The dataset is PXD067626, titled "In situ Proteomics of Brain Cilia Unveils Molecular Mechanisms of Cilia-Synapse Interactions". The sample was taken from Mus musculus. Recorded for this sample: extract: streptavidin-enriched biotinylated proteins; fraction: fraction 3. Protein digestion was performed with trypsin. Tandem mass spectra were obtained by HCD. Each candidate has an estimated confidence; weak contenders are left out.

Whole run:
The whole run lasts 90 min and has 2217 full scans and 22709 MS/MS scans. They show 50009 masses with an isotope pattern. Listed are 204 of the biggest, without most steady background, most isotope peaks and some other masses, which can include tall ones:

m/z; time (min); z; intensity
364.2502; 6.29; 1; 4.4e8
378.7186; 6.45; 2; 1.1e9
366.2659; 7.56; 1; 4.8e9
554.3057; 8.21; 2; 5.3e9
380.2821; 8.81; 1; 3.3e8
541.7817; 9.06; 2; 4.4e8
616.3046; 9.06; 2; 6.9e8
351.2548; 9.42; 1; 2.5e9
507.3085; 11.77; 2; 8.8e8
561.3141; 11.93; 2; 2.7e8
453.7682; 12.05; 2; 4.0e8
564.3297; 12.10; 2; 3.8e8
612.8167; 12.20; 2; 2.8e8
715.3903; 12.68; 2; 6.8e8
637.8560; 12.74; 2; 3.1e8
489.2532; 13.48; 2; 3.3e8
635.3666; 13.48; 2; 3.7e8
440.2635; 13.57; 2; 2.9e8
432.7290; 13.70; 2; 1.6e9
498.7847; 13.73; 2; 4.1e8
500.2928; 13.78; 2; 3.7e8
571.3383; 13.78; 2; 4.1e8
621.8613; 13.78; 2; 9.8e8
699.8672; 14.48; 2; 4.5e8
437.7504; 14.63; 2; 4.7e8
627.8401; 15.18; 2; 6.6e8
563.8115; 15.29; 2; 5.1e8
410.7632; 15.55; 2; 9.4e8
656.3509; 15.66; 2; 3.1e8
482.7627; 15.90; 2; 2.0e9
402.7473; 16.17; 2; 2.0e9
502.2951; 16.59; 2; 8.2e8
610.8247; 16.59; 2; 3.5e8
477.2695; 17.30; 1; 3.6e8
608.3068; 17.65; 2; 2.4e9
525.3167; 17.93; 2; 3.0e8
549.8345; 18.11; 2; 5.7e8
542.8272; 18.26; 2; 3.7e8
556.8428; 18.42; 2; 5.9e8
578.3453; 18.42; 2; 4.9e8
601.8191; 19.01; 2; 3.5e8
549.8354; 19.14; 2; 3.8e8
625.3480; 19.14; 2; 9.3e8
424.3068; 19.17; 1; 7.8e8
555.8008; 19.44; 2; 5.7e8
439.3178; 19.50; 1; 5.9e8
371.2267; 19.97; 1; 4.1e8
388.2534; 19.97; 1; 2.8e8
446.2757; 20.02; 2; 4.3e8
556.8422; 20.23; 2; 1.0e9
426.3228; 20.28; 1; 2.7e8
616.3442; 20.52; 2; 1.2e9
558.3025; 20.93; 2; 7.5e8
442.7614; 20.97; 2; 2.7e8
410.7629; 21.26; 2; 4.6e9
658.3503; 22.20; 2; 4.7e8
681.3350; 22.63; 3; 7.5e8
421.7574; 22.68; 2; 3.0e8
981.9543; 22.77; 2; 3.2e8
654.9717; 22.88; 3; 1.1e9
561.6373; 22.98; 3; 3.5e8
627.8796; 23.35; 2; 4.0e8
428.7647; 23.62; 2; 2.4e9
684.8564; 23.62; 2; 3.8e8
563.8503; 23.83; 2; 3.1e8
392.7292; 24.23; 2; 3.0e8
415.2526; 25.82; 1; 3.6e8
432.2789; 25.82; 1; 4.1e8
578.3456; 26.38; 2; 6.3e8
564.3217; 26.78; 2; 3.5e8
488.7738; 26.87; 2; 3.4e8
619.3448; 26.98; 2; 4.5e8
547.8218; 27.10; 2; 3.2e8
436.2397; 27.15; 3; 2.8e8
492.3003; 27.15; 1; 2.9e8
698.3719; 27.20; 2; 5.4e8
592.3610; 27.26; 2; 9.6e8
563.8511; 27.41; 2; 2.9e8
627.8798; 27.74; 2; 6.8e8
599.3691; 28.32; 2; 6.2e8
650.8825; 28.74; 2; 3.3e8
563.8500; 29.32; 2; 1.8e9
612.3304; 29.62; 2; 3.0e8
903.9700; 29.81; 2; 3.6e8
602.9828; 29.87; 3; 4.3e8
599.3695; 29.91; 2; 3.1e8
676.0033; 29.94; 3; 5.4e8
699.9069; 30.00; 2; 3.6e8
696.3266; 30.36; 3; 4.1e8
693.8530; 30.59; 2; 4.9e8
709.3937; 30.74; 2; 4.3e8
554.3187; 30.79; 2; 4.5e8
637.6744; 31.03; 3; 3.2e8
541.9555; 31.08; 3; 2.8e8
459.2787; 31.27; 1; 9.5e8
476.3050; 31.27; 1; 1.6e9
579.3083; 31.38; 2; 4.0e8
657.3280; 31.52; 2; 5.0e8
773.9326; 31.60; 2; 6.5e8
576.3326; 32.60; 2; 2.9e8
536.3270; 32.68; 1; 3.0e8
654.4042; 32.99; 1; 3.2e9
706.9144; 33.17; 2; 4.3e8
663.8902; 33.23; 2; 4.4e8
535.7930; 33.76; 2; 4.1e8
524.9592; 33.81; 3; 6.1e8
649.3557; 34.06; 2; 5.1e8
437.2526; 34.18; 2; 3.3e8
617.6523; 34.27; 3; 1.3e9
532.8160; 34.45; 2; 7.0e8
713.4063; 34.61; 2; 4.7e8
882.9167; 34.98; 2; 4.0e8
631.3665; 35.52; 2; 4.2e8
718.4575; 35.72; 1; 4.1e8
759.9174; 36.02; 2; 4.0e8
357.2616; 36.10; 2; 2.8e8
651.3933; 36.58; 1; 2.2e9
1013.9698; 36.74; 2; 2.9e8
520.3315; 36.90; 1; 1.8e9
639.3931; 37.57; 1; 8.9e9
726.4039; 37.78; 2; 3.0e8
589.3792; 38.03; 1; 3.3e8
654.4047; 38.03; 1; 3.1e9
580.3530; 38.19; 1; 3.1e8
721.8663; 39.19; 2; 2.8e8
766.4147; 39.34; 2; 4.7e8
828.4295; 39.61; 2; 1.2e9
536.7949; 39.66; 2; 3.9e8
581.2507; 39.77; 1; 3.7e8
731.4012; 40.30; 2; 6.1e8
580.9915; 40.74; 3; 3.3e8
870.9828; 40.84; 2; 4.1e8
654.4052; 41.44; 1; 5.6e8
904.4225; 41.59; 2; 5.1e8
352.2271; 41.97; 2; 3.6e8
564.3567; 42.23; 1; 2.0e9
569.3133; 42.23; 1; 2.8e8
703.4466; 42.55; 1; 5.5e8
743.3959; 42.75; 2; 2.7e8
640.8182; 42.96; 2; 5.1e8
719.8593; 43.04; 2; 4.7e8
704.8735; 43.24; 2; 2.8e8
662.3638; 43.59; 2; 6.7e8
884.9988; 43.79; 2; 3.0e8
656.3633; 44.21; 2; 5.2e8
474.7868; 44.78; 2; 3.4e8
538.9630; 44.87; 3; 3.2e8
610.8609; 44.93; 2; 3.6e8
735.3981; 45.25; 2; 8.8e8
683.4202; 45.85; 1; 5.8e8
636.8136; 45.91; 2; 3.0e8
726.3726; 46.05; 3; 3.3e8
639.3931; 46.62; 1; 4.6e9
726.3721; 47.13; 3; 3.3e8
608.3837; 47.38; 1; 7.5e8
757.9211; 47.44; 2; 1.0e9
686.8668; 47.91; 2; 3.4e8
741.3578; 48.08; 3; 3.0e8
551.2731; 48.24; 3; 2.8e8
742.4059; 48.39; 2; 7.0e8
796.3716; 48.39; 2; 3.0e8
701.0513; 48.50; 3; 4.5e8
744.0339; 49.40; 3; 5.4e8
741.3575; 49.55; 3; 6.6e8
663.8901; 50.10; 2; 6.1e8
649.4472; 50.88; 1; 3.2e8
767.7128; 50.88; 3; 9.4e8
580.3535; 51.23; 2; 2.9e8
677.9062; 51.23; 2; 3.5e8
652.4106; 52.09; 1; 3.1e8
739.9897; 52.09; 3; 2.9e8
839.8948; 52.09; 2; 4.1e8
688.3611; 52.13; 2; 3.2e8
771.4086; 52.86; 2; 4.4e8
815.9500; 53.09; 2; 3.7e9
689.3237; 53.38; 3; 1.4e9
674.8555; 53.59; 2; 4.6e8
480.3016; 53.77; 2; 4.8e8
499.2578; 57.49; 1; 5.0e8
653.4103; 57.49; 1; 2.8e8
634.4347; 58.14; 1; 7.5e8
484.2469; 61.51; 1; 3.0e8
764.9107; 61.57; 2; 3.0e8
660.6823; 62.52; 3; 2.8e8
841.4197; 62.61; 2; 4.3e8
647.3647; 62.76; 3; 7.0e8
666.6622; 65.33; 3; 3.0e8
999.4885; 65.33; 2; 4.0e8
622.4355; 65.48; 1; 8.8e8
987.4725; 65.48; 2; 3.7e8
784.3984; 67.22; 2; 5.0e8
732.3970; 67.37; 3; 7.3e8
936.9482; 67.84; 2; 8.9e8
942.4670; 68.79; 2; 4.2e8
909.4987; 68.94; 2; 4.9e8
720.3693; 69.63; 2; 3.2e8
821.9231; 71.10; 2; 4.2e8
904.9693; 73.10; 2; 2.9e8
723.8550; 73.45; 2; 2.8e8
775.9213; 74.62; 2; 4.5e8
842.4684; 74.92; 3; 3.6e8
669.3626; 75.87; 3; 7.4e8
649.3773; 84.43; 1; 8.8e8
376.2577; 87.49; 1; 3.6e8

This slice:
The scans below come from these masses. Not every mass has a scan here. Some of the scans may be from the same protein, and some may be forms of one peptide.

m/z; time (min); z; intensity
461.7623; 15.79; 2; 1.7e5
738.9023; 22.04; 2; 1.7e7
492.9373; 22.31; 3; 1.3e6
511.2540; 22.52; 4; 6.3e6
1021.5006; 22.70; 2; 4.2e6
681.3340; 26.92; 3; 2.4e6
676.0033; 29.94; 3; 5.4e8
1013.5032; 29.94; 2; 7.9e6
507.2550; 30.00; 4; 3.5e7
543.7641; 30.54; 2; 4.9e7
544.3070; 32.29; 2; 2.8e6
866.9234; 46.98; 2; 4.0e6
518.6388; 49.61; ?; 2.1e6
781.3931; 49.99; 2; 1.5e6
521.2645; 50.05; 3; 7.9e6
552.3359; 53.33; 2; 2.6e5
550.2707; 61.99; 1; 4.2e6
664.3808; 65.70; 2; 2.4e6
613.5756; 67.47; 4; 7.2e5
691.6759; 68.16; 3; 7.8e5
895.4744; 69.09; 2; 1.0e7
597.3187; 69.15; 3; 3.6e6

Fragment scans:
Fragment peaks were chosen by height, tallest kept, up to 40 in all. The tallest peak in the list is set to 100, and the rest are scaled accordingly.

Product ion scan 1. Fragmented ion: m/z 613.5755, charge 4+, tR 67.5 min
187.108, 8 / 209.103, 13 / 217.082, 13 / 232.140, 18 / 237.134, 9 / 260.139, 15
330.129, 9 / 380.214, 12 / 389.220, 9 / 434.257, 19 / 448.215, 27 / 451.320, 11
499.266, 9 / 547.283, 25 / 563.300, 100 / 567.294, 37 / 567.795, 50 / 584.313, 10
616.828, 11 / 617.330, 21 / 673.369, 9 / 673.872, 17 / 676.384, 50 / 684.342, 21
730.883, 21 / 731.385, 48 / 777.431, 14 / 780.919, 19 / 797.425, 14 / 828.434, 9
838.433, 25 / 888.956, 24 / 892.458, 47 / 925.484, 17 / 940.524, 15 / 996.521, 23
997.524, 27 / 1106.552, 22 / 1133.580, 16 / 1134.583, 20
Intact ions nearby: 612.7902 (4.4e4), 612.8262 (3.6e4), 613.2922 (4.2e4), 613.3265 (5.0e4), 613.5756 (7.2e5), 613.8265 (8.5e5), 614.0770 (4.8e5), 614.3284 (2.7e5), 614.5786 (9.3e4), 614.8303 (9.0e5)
Fragment assignments: 232.140 y2 +GR | 448.215 y4 +SE | 547.283 y5 +V | 684.342 y6 +H | 797.425 y7 +I | 925.484 y8 +Q | 996.521 y9 +A | 1133.580 y10 +H | 567.294 y10(2+) | 616.828 y11(2+) +V | 673.369 y12(2+) +L | 730.883 y13(2+) +D | 434.257 b1 +[+304.2071]-E | 563.300 b2 +E | 676.384 b3 +I | 777.431 b4 +T | 892.458 b5 +D | 1106.552 b7 +VD | 187.108 internal-VS | 209.103 internal-HA | 217.082 internal-TD | 237.134 internal-VH | 330.129 internal-DVD | 567.795 y10(2+) isotope | 997.524 y9 isotope | 1134.583 y10 isotope
Proposed peptide: [+304.2071]-EEITDVDLVHAQIHVSEGR (confident, 99%)

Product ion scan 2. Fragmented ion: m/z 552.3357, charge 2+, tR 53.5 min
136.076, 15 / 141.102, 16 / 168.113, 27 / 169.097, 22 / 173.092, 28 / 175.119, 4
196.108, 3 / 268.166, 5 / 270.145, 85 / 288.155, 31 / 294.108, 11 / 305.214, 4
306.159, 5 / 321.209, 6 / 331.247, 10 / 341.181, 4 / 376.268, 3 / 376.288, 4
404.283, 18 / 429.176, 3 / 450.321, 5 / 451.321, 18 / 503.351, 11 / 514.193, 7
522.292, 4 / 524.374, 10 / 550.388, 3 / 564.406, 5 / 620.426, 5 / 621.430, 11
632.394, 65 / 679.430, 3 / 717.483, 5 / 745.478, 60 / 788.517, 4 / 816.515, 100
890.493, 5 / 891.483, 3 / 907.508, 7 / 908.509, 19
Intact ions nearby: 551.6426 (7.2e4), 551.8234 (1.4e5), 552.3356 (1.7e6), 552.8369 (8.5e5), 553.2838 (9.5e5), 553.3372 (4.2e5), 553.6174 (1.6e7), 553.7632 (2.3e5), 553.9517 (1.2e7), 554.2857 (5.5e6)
Fragment assignments: 288.155 y3 +PAT | 404.283 b1 +[+304.2071]-V | 503.351 b2 +V | 632.394 b3 +E | 745.478 b4 +I | 816.515 b5 +A | 173.092 y2-H2O | 270.145 y3-H2O | 341.181 y4-H2O | 376.288 a1 | 717.483 a4 | 788.517 a5 | 141.102 internal-AP-CO | 169.097 internal-AP | 305.214 intact tag
Proposed peptide: [+304.2071]-VVEIAPAT (confident, 98%)

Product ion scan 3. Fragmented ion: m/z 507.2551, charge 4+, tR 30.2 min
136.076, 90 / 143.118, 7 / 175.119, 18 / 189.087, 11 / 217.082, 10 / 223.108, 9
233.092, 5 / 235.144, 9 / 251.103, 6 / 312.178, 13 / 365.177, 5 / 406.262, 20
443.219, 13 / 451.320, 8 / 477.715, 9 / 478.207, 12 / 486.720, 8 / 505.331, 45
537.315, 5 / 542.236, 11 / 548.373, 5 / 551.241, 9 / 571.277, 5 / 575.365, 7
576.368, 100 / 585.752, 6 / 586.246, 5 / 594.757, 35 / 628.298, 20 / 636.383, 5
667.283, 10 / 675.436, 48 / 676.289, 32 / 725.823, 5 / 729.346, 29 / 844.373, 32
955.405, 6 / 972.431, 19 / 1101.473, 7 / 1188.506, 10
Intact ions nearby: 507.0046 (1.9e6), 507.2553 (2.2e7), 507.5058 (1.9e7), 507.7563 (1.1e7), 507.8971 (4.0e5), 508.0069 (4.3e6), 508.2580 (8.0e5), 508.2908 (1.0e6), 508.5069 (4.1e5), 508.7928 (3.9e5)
Fragment assignments: 175.119 y1 +R | 312.178 y2 +H | 443.219 y3 +M | 571.277 y4 +Q | 628.298 y5 +G | 729.346 y6 +T | 365.177 y6(2+) | 844.373 y7 +D | 972.431 y8 +Q | 486.720 y8(2+) | 1101.473 y9 +E | 551.241 y9(2+) | 1188.506 y10 +S | 594.757 y10(2+) | 676.289 y11(2+) +Y | 725.823 y12(2+) +V | 406.262 b1 +[+304.2071]-T | 505.331 b2 +V | 576.368 b3 +A | 675.436 b4 +V | 955.405 y8-NH3 | 477.715 y8-H2O(2+) | 478.207 y8-NH3(2+) | 542.236 y9-H2O(2+) | 585.752 y10-H2O(2+) | 586.246 y10-NH3(2+) | 667.283 y11-H2O(2+) | 548.373 a3 | 189.087 internal-SE-CO | 217.082 internal-SE | 223.108 internal-YS-CO | 233.092 internal-YS-H2O | 251.103 internal-YS | 136.076 imm. Y
Proposed peptide: [+304.2071]-TVAVYSEQDTGQMHR (confident, 99%)

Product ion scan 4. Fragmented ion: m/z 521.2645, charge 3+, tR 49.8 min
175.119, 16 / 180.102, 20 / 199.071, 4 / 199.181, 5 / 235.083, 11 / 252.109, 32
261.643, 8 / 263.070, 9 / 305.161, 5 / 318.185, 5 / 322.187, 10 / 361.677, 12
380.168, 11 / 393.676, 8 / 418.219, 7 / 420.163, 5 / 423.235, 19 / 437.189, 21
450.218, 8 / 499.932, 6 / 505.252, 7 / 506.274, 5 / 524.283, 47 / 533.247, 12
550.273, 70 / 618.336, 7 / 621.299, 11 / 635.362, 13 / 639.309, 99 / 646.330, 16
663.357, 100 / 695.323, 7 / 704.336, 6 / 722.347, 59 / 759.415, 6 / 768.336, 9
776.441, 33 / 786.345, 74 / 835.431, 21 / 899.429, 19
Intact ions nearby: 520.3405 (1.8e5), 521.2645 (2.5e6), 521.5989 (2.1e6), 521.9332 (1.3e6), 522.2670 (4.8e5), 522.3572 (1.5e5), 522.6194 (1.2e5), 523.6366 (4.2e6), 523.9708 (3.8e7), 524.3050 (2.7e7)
Fragment assignments: 175.119 y1 +R | 322.187 y2 +F | 423.235 y3 +T | 524.283 y4 +T | 639.309 y5 +D | 786.345 y6 +M[+15.9949] | 393.676 y6(2+) | 899.429 y7 +L | 450.218 y7(2+) | 252.109 b2 +NH | 380.168 b3 +Q | 437.189 b4 +G | 550.273 b5 +L | 663.357 b6 +L | 776.441 b7 +L | 305.161 y2-NH3 | 506.274 y4-H2O | 621.299 y5-H2O | 722.347 y6-CH4SO | 768.336 y6-H2O | 361.677 y6-CH4SO(2+) | 835.431 y7-CH4SO | 418.219 y7-CH4SO(2+) | 235.083 b2-NH3 | 420.163 b4-NH3 | 533.247 b5-NH3 | 646.330 b6-NH3 | 759.415 b7-NH3 | 635.362 a6 | 499.932 precursor-CH4SO(3+) | 263.070 internal-M[+15.9949]D
Proposed peptide: NHQGLLLM[+15.9949]DTTFR (confident, 99%)

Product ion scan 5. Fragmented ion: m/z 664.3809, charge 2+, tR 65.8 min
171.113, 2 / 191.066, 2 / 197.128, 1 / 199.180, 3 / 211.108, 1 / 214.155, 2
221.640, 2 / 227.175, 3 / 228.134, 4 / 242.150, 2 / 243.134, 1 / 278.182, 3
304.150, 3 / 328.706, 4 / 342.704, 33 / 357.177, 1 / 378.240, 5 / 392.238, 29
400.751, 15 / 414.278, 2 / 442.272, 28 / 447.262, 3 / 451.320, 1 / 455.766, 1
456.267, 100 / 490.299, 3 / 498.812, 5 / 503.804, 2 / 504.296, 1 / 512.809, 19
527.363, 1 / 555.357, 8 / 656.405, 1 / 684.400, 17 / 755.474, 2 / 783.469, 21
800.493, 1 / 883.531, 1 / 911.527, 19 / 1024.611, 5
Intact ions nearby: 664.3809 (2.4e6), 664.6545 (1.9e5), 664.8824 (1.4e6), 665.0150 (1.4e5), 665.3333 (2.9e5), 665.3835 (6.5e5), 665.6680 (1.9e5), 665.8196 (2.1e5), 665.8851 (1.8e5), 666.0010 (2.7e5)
Fragment assignments: 191.066 y2 +GD | 304.150 y3 +L | 442.272 b1 +[+304.2071]-H | 555.357 b2 +I | 684.400 b3 +E | 783.469 b4 +V | 392.238 b4(2+) | 911.527 b5 +Q | 456.267 b5(2+) | 1024.611 b6 +I | 512.809 b6(2+) | 447.262 b5-H2O(2+) | 503.804 b6-H2O(2+) | 504.296 b6-NH3(2+) | 414.278 a1 | 527.363 a2 | 656.405 a3 | 755.474 a4 | 883.531 a5 | 171.113 internal-LG | 199.180 internal-IL-CO | 214.155 internal-QI-CO | 227.175 internal-IL | 228.134 internal-VQ | 242.150 internal-QI | 243.134 internal-IE | 357.177 internal-EVQ
Proposed peptide: [+304.2071]-HIEVQILGD (confident, 99%)

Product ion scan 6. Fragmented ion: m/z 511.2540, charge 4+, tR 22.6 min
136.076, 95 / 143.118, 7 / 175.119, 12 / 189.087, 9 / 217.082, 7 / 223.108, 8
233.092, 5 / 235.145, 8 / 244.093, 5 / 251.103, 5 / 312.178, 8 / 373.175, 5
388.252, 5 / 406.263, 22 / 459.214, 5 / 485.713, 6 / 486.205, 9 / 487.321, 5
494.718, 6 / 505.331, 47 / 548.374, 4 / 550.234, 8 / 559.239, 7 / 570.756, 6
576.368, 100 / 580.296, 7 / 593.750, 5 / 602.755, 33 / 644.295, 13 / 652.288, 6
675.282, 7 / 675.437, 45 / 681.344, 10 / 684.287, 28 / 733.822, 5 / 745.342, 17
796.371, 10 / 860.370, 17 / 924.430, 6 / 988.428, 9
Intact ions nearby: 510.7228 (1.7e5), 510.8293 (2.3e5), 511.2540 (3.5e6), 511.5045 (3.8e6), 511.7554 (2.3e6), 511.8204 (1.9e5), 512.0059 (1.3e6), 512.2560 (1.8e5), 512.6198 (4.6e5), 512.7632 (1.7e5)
Against scan 3, the neutral mass is about 16.00 Da heavier. Shared peaks include scan 3's b1, b2, b3, b4, y1 and y2. Moved by the same mass, divided by the ion's charge: that scan's y3 to 459.214, y5 to 644.295, y6 to 745.342, y6(2+) to 373.175, y7 to 860.370.
Fragment assignments: 175.119 y1 +R | 312.178 y2 +H | 459.214 y3 +M[+15.9949] | 644.295 y5 +GQ | 745.342 y6 +T | 373.175 y6(2+) | 860.370 y7 +D | 988.428 y8 +Q | 494.718 y8(2+) | 559.239 y9(2+) +E | 602.755 y10(2+) +S | 684.287 y11(2+) +Y | 733.822 y12(2+) +V | 406.263 b1 +[+304.2071]-T | 505.331 b2 +V | 576.368 b3 +A | 675.437 b4 +V | 580.296 y5-CH4SO | 681.344 y6-CH4SO | 796.371 y7-CH4SO | 924.430 y8-CH4SO | 485.713 y8-H2O(2+) | 486.205 y8-NH3(2+) | 550.234 y9-H2O(2+) | 570.756 y10-CH4SO(2+) | 593.750 y10-H2O(2+) | 652.288 y11-CH4SO(2+) | 675.282 y11-H2O(2+) | 487.321 b2-H2O | 548.374 a3 | 189.087 internal-SE-CO | 217.082 internal-SE | 223.108 internal-YS-CO | 233.092 internal-YS-H2O | 244.093 internal-QD | 251.103 internal-YS | 136.076 imm. Y
Proposed peptide: [+304.2071]-TVAVYSEQDTGQM[+15.9949]HR (confident, 99%)

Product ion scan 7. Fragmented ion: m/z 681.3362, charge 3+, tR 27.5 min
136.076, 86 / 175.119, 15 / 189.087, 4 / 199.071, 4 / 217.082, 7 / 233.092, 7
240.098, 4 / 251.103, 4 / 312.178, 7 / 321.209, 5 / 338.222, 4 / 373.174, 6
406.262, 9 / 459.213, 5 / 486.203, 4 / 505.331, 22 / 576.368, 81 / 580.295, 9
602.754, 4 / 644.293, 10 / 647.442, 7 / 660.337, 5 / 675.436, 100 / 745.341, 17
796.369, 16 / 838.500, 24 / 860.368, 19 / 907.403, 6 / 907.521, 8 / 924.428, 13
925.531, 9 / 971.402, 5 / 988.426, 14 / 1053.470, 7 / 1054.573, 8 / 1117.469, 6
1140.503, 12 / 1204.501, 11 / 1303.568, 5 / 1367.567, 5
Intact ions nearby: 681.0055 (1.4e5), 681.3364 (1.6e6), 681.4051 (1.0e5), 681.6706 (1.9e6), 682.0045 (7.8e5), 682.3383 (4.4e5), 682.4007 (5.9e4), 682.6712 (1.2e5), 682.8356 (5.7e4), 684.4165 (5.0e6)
The same neutral mass as scan 6, at another charge, but 5 min later. The peaks in common include scan 6's y2, y3, y5, y6, y6(2+), y7, y8 and y10(2+).
Fragment assignments: 175.119 y1 +R | 312.178 y2 +H | 459.213 y3 +M[+15.9949] | 644.293 y5 +GQ | 745.341 y6 +T | 373.174 y6(2+) | 860.368 y7 +D | 988.426 y8 +Q | 1117.469 y9 +E | 1204.501 y10 +S | 602.754 y10(2+) | 1367.567 y11 +Y | 406.262 b1 +[+304.2071]-T | 505.331 b2 +V | 576.368 b3 +A | 675.436 b4 +V | 838.500 b5 +Y | 925.531 b6 +S | 1054.573 b7 +E | 580.295 y5-CH4SO | 796.369 y7-CH4SO | 924.428 y8-CH4SO | 971.402 y8-NH3 | 486.203 y8-NH3(2+) | 1053.470 y9-CH4SO | 1140.503 y10-CH4SO | 1303.568 y11-CH4SO | 907.521 b6-H2O | 647.442 a4 | 189.087 internal-SE-CO | 199.071 internal-SE-H2O | 217.082 internal-SE | 233.092 internal-YS-H2O | 251.103 internal-YS | 136.076 imm. Y
Proposed peptide: [+304.2071]-TVAVYSEQDTGQM[+15.9949]HR (confident, 99%)

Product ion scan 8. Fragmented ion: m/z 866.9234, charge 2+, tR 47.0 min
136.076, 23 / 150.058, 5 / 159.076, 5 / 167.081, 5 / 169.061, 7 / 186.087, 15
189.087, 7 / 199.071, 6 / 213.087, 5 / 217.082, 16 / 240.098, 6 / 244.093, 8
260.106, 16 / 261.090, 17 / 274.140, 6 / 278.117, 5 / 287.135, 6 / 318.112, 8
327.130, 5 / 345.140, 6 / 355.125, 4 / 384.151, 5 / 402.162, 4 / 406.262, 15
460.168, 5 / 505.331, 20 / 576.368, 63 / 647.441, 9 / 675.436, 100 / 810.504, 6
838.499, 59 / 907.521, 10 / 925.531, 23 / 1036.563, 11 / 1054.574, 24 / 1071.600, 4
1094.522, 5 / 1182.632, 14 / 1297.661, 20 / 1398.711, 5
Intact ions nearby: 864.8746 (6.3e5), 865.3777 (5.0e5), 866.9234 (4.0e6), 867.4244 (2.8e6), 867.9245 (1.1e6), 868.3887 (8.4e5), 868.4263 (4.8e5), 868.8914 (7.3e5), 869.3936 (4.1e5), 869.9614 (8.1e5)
Against scan 3, this peptide measures about 293.16 Da lighter. Recurring here: that scan's b1, b2, b3 and b4. Shifted by that mass: scan 3's y3 to 150.058 (y1 here), y4 to 278.117 (y2 here).
Fragment assignments: 150.058 y1 +M | 278.117 y2 +Q | 406.262 b1 +[+304.2071]-T | 505.331 b2 +V | 576.368 b3 +A | 675.436 b4 +V | 838.499 b5 +Y | 925.531 b6 +S | 1054.574 b7 +E | 1182.632 b8 +Q | 1297.661 b9 +D | 1398.711 b10 +T | 260.106 y2-H2O | 261.090 y2-NH3 | 318.112 y3-NH3 | 907.521 b6-H2O | 1036.563 b7-H2O | 647.441 a4 | 810.504 a5 | 159.076 internal-TG | 186.087 internal-GQ | 189.087 internal-SE-CO | 199.071 internal-SE-H2O | 217.082 internal-SE | 244.093 internal-QD | 287.135 internal-TGQ | 327.130 internal-SEQ-H2O | 345.140 internal-SEQ | 402.162 internal-QDTG | 460.168 internal-SEQD | 136.076 imm. Y
Proposed peptide: [+304.2071]-TVAVYSEQDTGQM (confident, 99%)

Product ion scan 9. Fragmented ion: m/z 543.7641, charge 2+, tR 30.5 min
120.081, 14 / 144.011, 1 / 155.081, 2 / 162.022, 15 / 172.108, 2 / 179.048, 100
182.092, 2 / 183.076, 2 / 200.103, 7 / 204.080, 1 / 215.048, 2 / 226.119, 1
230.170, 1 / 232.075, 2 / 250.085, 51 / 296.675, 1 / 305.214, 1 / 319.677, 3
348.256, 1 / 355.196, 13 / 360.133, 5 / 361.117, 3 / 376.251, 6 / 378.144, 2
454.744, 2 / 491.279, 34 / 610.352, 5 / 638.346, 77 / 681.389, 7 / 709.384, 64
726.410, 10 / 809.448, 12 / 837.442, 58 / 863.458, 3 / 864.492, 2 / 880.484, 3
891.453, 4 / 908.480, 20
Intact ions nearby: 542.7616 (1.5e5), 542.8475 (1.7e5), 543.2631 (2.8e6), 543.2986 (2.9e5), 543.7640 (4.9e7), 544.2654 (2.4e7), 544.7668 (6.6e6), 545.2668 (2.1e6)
Fragment assignments: 179.048 y1 +C[+57.0215] | 250.085 y2 +A | 378.144 y3 +Q | 376.251 b1 +[+304.2071]-A | 491.279 b2 +D | 638.346 b3 +F | 709.384 b4 +A | 837.442 b5 +Q | 908.480 b6 +A | 232.075 y2-H2O | 360.133 y3-H2O | 361.117 y3-NH3 | 891.453 b6-NH3 | 348.256 a1 | 610.352 a3 | 681.389 a4 | 809.448 a5 | 880.484 a6 | 172.108 internal-AQ-CO | 200.103 internal-AQ | 120.081 imm. F | 305.214 intact tag
Proposed peptide: [+304.2071]-ADFAQAC[+57.0215] (confident, 99%)

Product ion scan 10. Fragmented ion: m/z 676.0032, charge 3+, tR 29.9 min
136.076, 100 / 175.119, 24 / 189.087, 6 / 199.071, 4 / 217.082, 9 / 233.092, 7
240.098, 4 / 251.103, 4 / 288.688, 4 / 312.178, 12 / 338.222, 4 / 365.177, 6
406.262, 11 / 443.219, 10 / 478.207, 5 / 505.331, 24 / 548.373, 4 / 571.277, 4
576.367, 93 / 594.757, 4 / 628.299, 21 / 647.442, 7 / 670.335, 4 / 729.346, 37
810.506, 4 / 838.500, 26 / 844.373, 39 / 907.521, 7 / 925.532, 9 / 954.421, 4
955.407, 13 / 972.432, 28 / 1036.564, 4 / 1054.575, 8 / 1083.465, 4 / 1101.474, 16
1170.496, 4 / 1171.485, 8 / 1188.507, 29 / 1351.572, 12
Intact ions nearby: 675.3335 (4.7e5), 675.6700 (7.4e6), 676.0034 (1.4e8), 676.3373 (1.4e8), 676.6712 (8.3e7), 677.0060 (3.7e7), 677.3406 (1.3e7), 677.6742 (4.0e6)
Same neutral mass as scan 3, at another charge and at about the same time. Shared peaks include scan 3's y5, y6, y6(2+), y7, y8, y9, y10 and y10(2+).
Fragment assignments: 175.119 y1 +R | 312.178 y2 +H | 443.219 y3 +M | 571.277 y4 +Q | 628.299 y5 +G | 729.346 y6 +T | 365.177 y6(2+) | 844.373 y7 +D | 972.432 y8 +Q | 1101.474 y9 +E | 1188.507 y10 +S | 594.757 y10(2+) | 1351.572 y11 +Y | 406.262 b1 +[+304.2071]-T | 505.331 b2 +V | 576.367 b3 +A | 838.500 b5 +VY | 925.532 b6 +S | 1054.575 b7 +E | 954.421 y8-H2O | 955.407 y8-NH3 | 478.207 y8-NH3(2+) | 1083.465 y9-H2O | 1170.496 y10-H2O | 1171.485 y10-NH3 | 907.521 b6-H2O | 1036.564 b7-H2O | 548.373 a3 | 810.506 a5 | 670.335 precursor-NH3(3+) | 189.087 internal-SE-CO | 199.071 internal-SE-H2O | 217.082 internal-SE | 233.092 internal-YS-H2O | 251.103 internal-YS | 136.076 imm. Y
Proposed peptide: [+304.2071]-TVAVYSEQDTGQMHR (confident, 99%)

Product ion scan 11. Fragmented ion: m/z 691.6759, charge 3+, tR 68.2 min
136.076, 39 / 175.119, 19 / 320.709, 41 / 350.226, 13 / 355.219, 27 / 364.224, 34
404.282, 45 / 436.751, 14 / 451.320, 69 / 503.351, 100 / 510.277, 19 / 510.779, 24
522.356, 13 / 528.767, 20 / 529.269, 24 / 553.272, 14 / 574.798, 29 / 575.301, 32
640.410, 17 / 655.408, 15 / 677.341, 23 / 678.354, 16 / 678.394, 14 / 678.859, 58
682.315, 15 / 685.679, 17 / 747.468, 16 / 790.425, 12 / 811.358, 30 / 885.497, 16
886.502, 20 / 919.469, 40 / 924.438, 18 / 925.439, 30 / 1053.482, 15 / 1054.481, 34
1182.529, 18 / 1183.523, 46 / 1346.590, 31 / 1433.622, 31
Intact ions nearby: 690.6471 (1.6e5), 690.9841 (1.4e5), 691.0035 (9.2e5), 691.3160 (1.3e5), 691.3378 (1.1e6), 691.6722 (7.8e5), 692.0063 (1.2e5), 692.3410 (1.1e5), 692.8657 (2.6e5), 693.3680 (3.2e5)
Fragment assignments: 175.119 y1 +R | 553.272 y4 +NYT | 682.315 y5 +E | 811.358 y6 +E | 924.438 y7 +L | 1053.482 y8 +E | 1182.529 y9 +E | 404.282 b1 +[+304.2071]-V | 503.351 b2 +V | 640.410 b3 +H | 320.709 b3(2+) | 364.224 b4(2+) +S | 510.277 b6(2+) +YE | 574.798 b7(2+) +E | 355.219 b4-H2O(2+) | 436.751 b5-H2O(2+) | 136.076 imm. Y | 510.779 b6(2+) isotope | 575.301 b7(2+) isotope | 925.439 y7 isotope | 1054.481 y8 isotope | 1183.523 y9 isotope
Proposed peptide: [+304.2071]-VVHSYEELEENYTR at M+1 (doubtful, 35%)

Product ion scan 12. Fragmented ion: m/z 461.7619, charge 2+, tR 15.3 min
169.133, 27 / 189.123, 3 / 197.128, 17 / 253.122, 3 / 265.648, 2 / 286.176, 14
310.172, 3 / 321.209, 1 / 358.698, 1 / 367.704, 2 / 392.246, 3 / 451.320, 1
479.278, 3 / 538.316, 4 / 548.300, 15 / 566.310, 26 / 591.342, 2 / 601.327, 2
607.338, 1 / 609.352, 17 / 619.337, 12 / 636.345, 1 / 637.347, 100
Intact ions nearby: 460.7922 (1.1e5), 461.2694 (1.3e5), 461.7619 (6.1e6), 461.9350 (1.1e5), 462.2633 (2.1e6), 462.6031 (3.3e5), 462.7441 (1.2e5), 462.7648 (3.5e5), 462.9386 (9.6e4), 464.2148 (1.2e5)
Fragment assignments: 189.123 y2 +VA | 286.176 y3 +P | 392.246 b1 +[+304.2071]-S | 479.278 b2 +S | 566.310 b3 +S | 637.347 b4 +A | 548.300 b3-H2O | 619.337 b4-H2O | 538.316 a3 | 609.352 a4 | 169.133 internal-PV-CO | 197.128 internal-PV
Proposed peptide: [+304.2071]-SSSAPVA (confident, 98%)

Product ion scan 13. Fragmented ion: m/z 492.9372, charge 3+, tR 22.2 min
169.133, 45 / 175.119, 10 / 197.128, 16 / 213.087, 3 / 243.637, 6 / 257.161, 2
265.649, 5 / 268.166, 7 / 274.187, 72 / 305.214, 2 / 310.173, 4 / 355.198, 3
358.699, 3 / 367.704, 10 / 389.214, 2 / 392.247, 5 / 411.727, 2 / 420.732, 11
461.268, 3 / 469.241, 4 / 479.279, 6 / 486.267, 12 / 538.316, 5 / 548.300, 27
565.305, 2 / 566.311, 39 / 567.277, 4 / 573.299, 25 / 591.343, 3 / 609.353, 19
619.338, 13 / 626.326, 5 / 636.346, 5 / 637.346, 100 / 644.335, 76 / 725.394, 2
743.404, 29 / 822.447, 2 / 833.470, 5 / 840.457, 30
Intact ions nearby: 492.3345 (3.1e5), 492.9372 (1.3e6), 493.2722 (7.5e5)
Against scan 12, this peptide measures about 554.28 Da heavier. The peaks in common include that scan's b1, b2, b3 and b4. Shifted by that mass: scan 12's y2 to 743.404 (y7 here), y3 to 840.457 (y8 here).
Fragment assignments: 175.119 y1 +R | 274.187 y2 +V | 389.214 y3 +N[+0.9840] | 486.267 y4 +P | 243.637 y4(2+) | 573.299 y5 +S | 644.335 y6 +A | 743.404 y7 +V | 840.457 y8 +P | 420.732 y8(2+) | 392.247 b1 +[+304.2071]-S | 479.279 b2 +S | 566.311 b3 +S | 637.346 b4 +A | 833.470 b6 +PV | 257.161 y2-NH3 | 469.241 y4-NH3 | 626.326 y6-H2O | 725.394 y7-H2O | 822.447 y8-H2O | 411.727 y8-H2O(2+) | 461.268 b2-H2O | 548.300 b3-H2O | 619.338 b4-H2O | 538.316 a3 | 609.353 a4 | 169.133 internal-PV-CO | 197.128 internal-PV | 213.087 internal-PN[+0.9840] | 268.166 internal-APV | 355.198 internal-SAPV | 567.277 internal-PVASPN[+0.9840] | 305.214 intact tag
Proposed peptide: [+304.2071]-SSSAPVASPN[+0.9840]VR (confident, 99%)

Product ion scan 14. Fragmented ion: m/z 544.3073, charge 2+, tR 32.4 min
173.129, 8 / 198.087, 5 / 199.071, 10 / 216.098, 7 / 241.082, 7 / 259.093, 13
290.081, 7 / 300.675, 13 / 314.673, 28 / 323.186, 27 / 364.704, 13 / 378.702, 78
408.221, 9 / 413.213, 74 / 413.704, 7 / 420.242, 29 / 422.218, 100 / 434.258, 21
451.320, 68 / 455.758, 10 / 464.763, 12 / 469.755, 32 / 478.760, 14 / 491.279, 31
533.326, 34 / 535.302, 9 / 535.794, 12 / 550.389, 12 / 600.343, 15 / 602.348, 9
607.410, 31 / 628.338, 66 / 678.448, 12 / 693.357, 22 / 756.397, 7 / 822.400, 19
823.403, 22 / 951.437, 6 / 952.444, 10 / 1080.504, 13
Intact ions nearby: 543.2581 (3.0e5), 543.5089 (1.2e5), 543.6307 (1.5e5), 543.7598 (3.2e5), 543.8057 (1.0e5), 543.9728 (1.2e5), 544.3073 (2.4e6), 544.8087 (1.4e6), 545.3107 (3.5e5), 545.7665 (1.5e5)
Fragment assignments: 420.242 b1 +[+304.2071]-D | 491.279 b2 +A | 628.338 b3 +H | 756.397 b4 +Q | 378.702 b4(2+) | 422.218 b5(2+) +S | 478.760 b6(2+) +L | 413.213 b5-H2O(2+) | 413.704 b5-NH3(2+) | 469.755 b6-H2O(2+) | 600.343 a3 | 535.302 precursor-H2O(2+) | 535.794 precursor-NH3(2+) | 198.087 internal-QS-H2O | 216.098 internal-QS
Proposed peptide: [+304.2071]-DAHQSLL (fairly confident, 95%)

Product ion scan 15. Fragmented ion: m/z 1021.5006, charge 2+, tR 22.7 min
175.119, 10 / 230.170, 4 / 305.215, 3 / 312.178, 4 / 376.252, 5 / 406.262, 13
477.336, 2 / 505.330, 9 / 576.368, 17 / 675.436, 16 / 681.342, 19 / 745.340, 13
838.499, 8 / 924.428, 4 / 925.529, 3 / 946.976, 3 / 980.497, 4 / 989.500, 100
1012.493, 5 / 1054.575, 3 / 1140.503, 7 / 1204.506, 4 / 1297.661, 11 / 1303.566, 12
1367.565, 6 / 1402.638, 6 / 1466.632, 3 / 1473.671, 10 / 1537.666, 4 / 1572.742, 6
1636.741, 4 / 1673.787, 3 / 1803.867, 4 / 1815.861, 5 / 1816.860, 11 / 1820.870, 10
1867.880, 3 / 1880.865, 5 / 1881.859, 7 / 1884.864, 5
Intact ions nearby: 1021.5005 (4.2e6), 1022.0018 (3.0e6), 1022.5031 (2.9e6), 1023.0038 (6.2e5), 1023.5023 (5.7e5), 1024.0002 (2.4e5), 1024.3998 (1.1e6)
The same neutral mass as scan 7, at another charge, but 5 min earlier. The peaks in common include scan 7's b5, b6, b7, y1, y2, y6, y10 and y11.
Fragment assignments: 175.119 y1 +R | 312.178 y2 +H | 745.340 y6 | 1204.506 y10 | 1367.565 y11 +Y | 1466.632 y12 +V | 1537.666 y13 +A | 1636.741 y14 +V | 406.262 b1 +[+304.2071]-T | 505.330 b2 +V | 576.368 b3 +A | 675.436 b4 +V | 838.499 b5 +Y | 925.529 b6 +S | 1054.575 b7 +E | 1297.661 b9 +QD | 1867.880 b14 | 681.342 y6-CH4SO | 924.428 y8-CH4SO | 1140.503 y10-CH4SO | 1303.566 y11-CH4SO | 1402.638 y12-CH4SO | 1473.671 y13-CH4SO | 1572.742 y14-CH4SO | 477.336 a2 | 989.500 precursor-CH4SO(2+) | 1012.493 precursor-H2O(2+) | 305.215 intact tag
Proposed peptide: [+304.2071]-TVAVYSEQDTGQM[+15.9949]HR (confident, 99%)

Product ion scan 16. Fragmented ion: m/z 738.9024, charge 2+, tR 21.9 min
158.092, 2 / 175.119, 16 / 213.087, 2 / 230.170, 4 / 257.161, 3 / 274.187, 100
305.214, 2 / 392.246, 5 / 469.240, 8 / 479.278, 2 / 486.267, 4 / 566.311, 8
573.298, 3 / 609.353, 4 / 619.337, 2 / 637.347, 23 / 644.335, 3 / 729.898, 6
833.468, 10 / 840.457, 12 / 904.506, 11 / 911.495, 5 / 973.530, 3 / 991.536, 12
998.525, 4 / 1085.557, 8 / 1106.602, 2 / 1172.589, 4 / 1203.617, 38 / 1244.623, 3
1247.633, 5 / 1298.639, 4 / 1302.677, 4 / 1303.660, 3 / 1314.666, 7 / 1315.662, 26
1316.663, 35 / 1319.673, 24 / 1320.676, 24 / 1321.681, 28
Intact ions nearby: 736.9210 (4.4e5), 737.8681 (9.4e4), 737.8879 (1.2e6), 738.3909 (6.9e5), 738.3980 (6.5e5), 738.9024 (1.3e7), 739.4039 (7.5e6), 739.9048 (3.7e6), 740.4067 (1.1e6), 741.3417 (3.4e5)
The same neutral mass as scan 13, in a different charge state and at about the same time. Shared peaks include scan 13's b4, b6, y1, y2, y4, y5, y6 and y8.
Fragment assignments: 175.119 y1 +R | 274.187 y2 +V | 486.267 y4 +PN[+0.9840] | 573.298 y5 +S | 644.335 y6 +A | 840.457 y8 +PV | 911.495 y9 +A | 998.525 y10 +S | 1085.557 y11 +S | 392.246 b1 +[+304.2071]-S | 479.278 b2 +S | 566.311 b3 +S | 637.347 b4 +A | 833.468 b6 +PV | 904.506 b7 +A | 991.536 b8 +S | 1203.617 b10 +PN[+0.9840] | 1302.677 b11 +V | 158.092 y1-NH3 | 257.161 y2-NH3 | 469.240 y4-NH3 | 619.337 b4-H2O | 973.530 b8-H2O | 609.353 a4 | 729.898 precursor-H2O(2+) | 213.087 internal-PN[+0.9840] | 305.214 intact tag
Proposed peptide: [+304.2071]-SSSAPVASPN[+0.9840]VR (confident, 99%)

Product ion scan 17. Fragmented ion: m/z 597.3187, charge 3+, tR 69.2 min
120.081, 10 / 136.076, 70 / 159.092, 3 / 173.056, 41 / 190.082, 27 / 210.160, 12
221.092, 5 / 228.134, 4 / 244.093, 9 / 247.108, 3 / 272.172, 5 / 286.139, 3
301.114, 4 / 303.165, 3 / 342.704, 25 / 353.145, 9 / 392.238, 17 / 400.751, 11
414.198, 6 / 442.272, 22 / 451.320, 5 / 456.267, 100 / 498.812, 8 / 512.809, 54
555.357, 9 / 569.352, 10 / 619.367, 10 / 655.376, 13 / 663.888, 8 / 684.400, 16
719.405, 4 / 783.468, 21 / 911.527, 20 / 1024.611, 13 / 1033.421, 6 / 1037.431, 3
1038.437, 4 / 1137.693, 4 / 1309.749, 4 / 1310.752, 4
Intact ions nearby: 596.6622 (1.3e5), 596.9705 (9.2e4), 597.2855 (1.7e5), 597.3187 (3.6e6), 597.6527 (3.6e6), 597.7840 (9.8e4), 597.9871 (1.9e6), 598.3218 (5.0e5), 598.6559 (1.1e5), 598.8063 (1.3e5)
Compared with scan 5, this peptide measures about 462.19 Da heavier. Recurring here: that scan's b2, b3, b4, b4(2+), b5, b5(2+), b6 and b6(2+).
Fragment assignments: 190.082 y2 +GN | 353.145 y3 +Y | 442.272 b1 +[+304.2071]-H | 555.357 b2 +I | 684.400 b3 +E | 342.704 b3(2+) | 783.468 b4 +V | 392.238 b4(2+) | 911.527 b5 +Q | 456.267 b5(2+) | 1024.611 b6 +I | 512.809 b6(2+) | 1137.693 b7 +L | 569.352 b7(2+) | 1309.749 b9 +GD | 655.376 b9(2+) | 719.405 b10(2+) +Q | 173.056 y2-NH3 | 221.092 internal-YG | 228.134 internal-VQ | 244.093 internal-DQ | 286.139 internal-LGD | 301.114 internal-GDQ | 414.198 internal-LGDQ | 136.076 imm. Y | 1310.752 b9 isotope
Proposed peptide: [+304.2071]-HIEVQILGDQYGN (confident, 99%)

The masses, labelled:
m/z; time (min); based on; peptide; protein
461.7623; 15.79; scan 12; [+304.2071]-SSSAPVA; Pc
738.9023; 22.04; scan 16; [+304.2071]-SSSAPVASPN[+0.9840]VR; Pc
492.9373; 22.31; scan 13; [+304.2071]-SSSAPVASPN[+0.9840]VR; Pc
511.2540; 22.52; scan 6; [+304.2071]-TVAVYSEQDTGQM[+15.9949]HR; Pc
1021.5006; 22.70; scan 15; [+304.2071]-TVAVYSEQDTGQM[+15.9949]HR; Pc
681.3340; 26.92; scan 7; [+304.2071]-TVAVYSEQDTGQM[+15.9949]HR; Pc
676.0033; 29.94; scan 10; [+304.2071]-TVAVYSEQDTGQMHR; Pc
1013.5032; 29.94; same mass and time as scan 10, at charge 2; [+304.2071]-TVAVYSEQDTGQMHR; Pc
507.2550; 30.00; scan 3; [+304.2071]-TVAVYSEQDTGQMHR; Pc
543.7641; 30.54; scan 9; [+304.2071]-ADFAQAC[+57.0215]; Pc
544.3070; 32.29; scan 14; [+304.2071]-DAHQSLL; Pc
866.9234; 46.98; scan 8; [+304.2071]-TVAVYSEQDTGQM; Pc
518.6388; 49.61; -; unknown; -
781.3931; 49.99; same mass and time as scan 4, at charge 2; NHQGLLLM[+15.9949]DTTFR; Pc
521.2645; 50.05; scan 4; NHQGLLLM[+15.9949]DTTFR; Pc
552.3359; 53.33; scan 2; [+304.2071]-VVEIAPAT; Pc
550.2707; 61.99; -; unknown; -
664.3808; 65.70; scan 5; [+304.2071]-HIEVQILGD; Pc
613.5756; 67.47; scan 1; [+304.2071]-EEITDVDLVHAQIHVSEGR; Pc
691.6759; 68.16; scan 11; [+304.2071]-VVHSYEELEENYTR at M+1 (only a guess); Pc, if the peptide is right
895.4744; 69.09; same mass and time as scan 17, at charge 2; [+304.2071]-HIEVQILGDQYGN; Pc
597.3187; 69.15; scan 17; [+304.2071]-HIEVQILGDQYGN; Pc

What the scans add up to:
- Scans 1, 2, 3, 4, 5, 6, 7, 8, 9, 10, 12, 13, 14, 15, 16 and 17: 11 peptides of Pyruvate carboxylase, mitochondrial (Pc, Q05920). These scans cover residues 19-30, 63-77, 125-131, 244-256, 274-281, 337-355 and 559-578 of its 1178 residues. Scan 11 may belong here too.